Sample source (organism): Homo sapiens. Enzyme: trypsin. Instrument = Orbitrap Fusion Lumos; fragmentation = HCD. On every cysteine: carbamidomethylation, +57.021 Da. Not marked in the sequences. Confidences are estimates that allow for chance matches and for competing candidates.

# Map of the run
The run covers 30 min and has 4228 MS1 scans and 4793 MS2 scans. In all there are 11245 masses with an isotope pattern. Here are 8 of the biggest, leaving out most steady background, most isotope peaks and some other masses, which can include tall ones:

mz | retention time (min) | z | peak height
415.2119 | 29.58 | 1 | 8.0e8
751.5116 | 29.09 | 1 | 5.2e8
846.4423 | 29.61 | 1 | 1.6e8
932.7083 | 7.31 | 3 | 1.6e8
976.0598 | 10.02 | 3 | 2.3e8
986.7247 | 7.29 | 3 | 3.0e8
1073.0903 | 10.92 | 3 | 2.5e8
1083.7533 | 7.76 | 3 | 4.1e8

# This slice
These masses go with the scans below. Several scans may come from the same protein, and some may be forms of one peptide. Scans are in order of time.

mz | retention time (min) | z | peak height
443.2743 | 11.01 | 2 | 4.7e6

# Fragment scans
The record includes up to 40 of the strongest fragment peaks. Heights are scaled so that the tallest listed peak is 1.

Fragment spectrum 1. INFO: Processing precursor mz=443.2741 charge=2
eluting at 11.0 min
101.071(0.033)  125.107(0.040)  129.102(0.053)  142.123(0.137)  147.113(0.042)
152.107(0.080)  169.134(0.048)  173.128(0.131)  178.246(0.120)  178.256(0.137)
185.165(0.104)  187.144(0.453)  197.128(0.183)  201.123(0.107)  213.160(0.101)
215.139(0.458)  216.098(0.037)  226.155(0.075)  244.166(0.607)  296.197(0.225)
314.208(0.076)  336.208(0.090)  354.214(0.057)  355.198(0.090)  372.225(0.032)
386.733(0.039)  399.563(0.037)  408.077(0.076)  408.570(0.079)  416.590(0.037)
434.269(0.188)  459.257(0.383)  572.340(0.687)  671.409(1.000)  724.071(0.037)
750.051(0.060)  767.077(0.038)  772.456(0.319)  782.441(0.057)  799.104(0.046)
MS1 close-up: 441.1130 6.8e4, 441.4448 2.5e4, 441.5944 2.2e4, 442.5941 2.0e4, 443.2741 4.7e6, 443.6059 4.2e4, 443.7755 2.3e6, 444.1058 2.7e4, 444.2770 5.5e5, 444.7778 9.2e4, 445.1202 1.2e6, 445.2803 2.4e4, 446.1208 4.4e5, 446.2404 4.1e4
Plausible peptides:
1. LTVLSQPK (99%)
Assigned peaks:
147.113 y1+
244.166 y2+
372.225 y3+
459.257 y4+
572.340 y5+
671.409 y6+
336.208 y6++
772.456 y7+
386.733 y7++
215.139 b2+
314.208 b3+
129.102 y1-H2O+
226.155 y2-H2O+
354.214 y3-H2O+
355.198 y3-NH3+
197.128 b2-H2O+
296.197 b3-H2O+
187.144 a2+
434.269 precursor-H2O++
173.128 internal TV-CO
185.165 internal VL-CO
201.123 internal TV
213.160 internal VL
216.098 internal SQ
101.071 imm Q

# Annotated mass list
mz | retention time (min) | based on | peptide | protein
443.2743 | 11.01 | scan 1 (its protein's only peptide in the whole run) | LTVLSQPK | IGLL1 (rests on one peptide)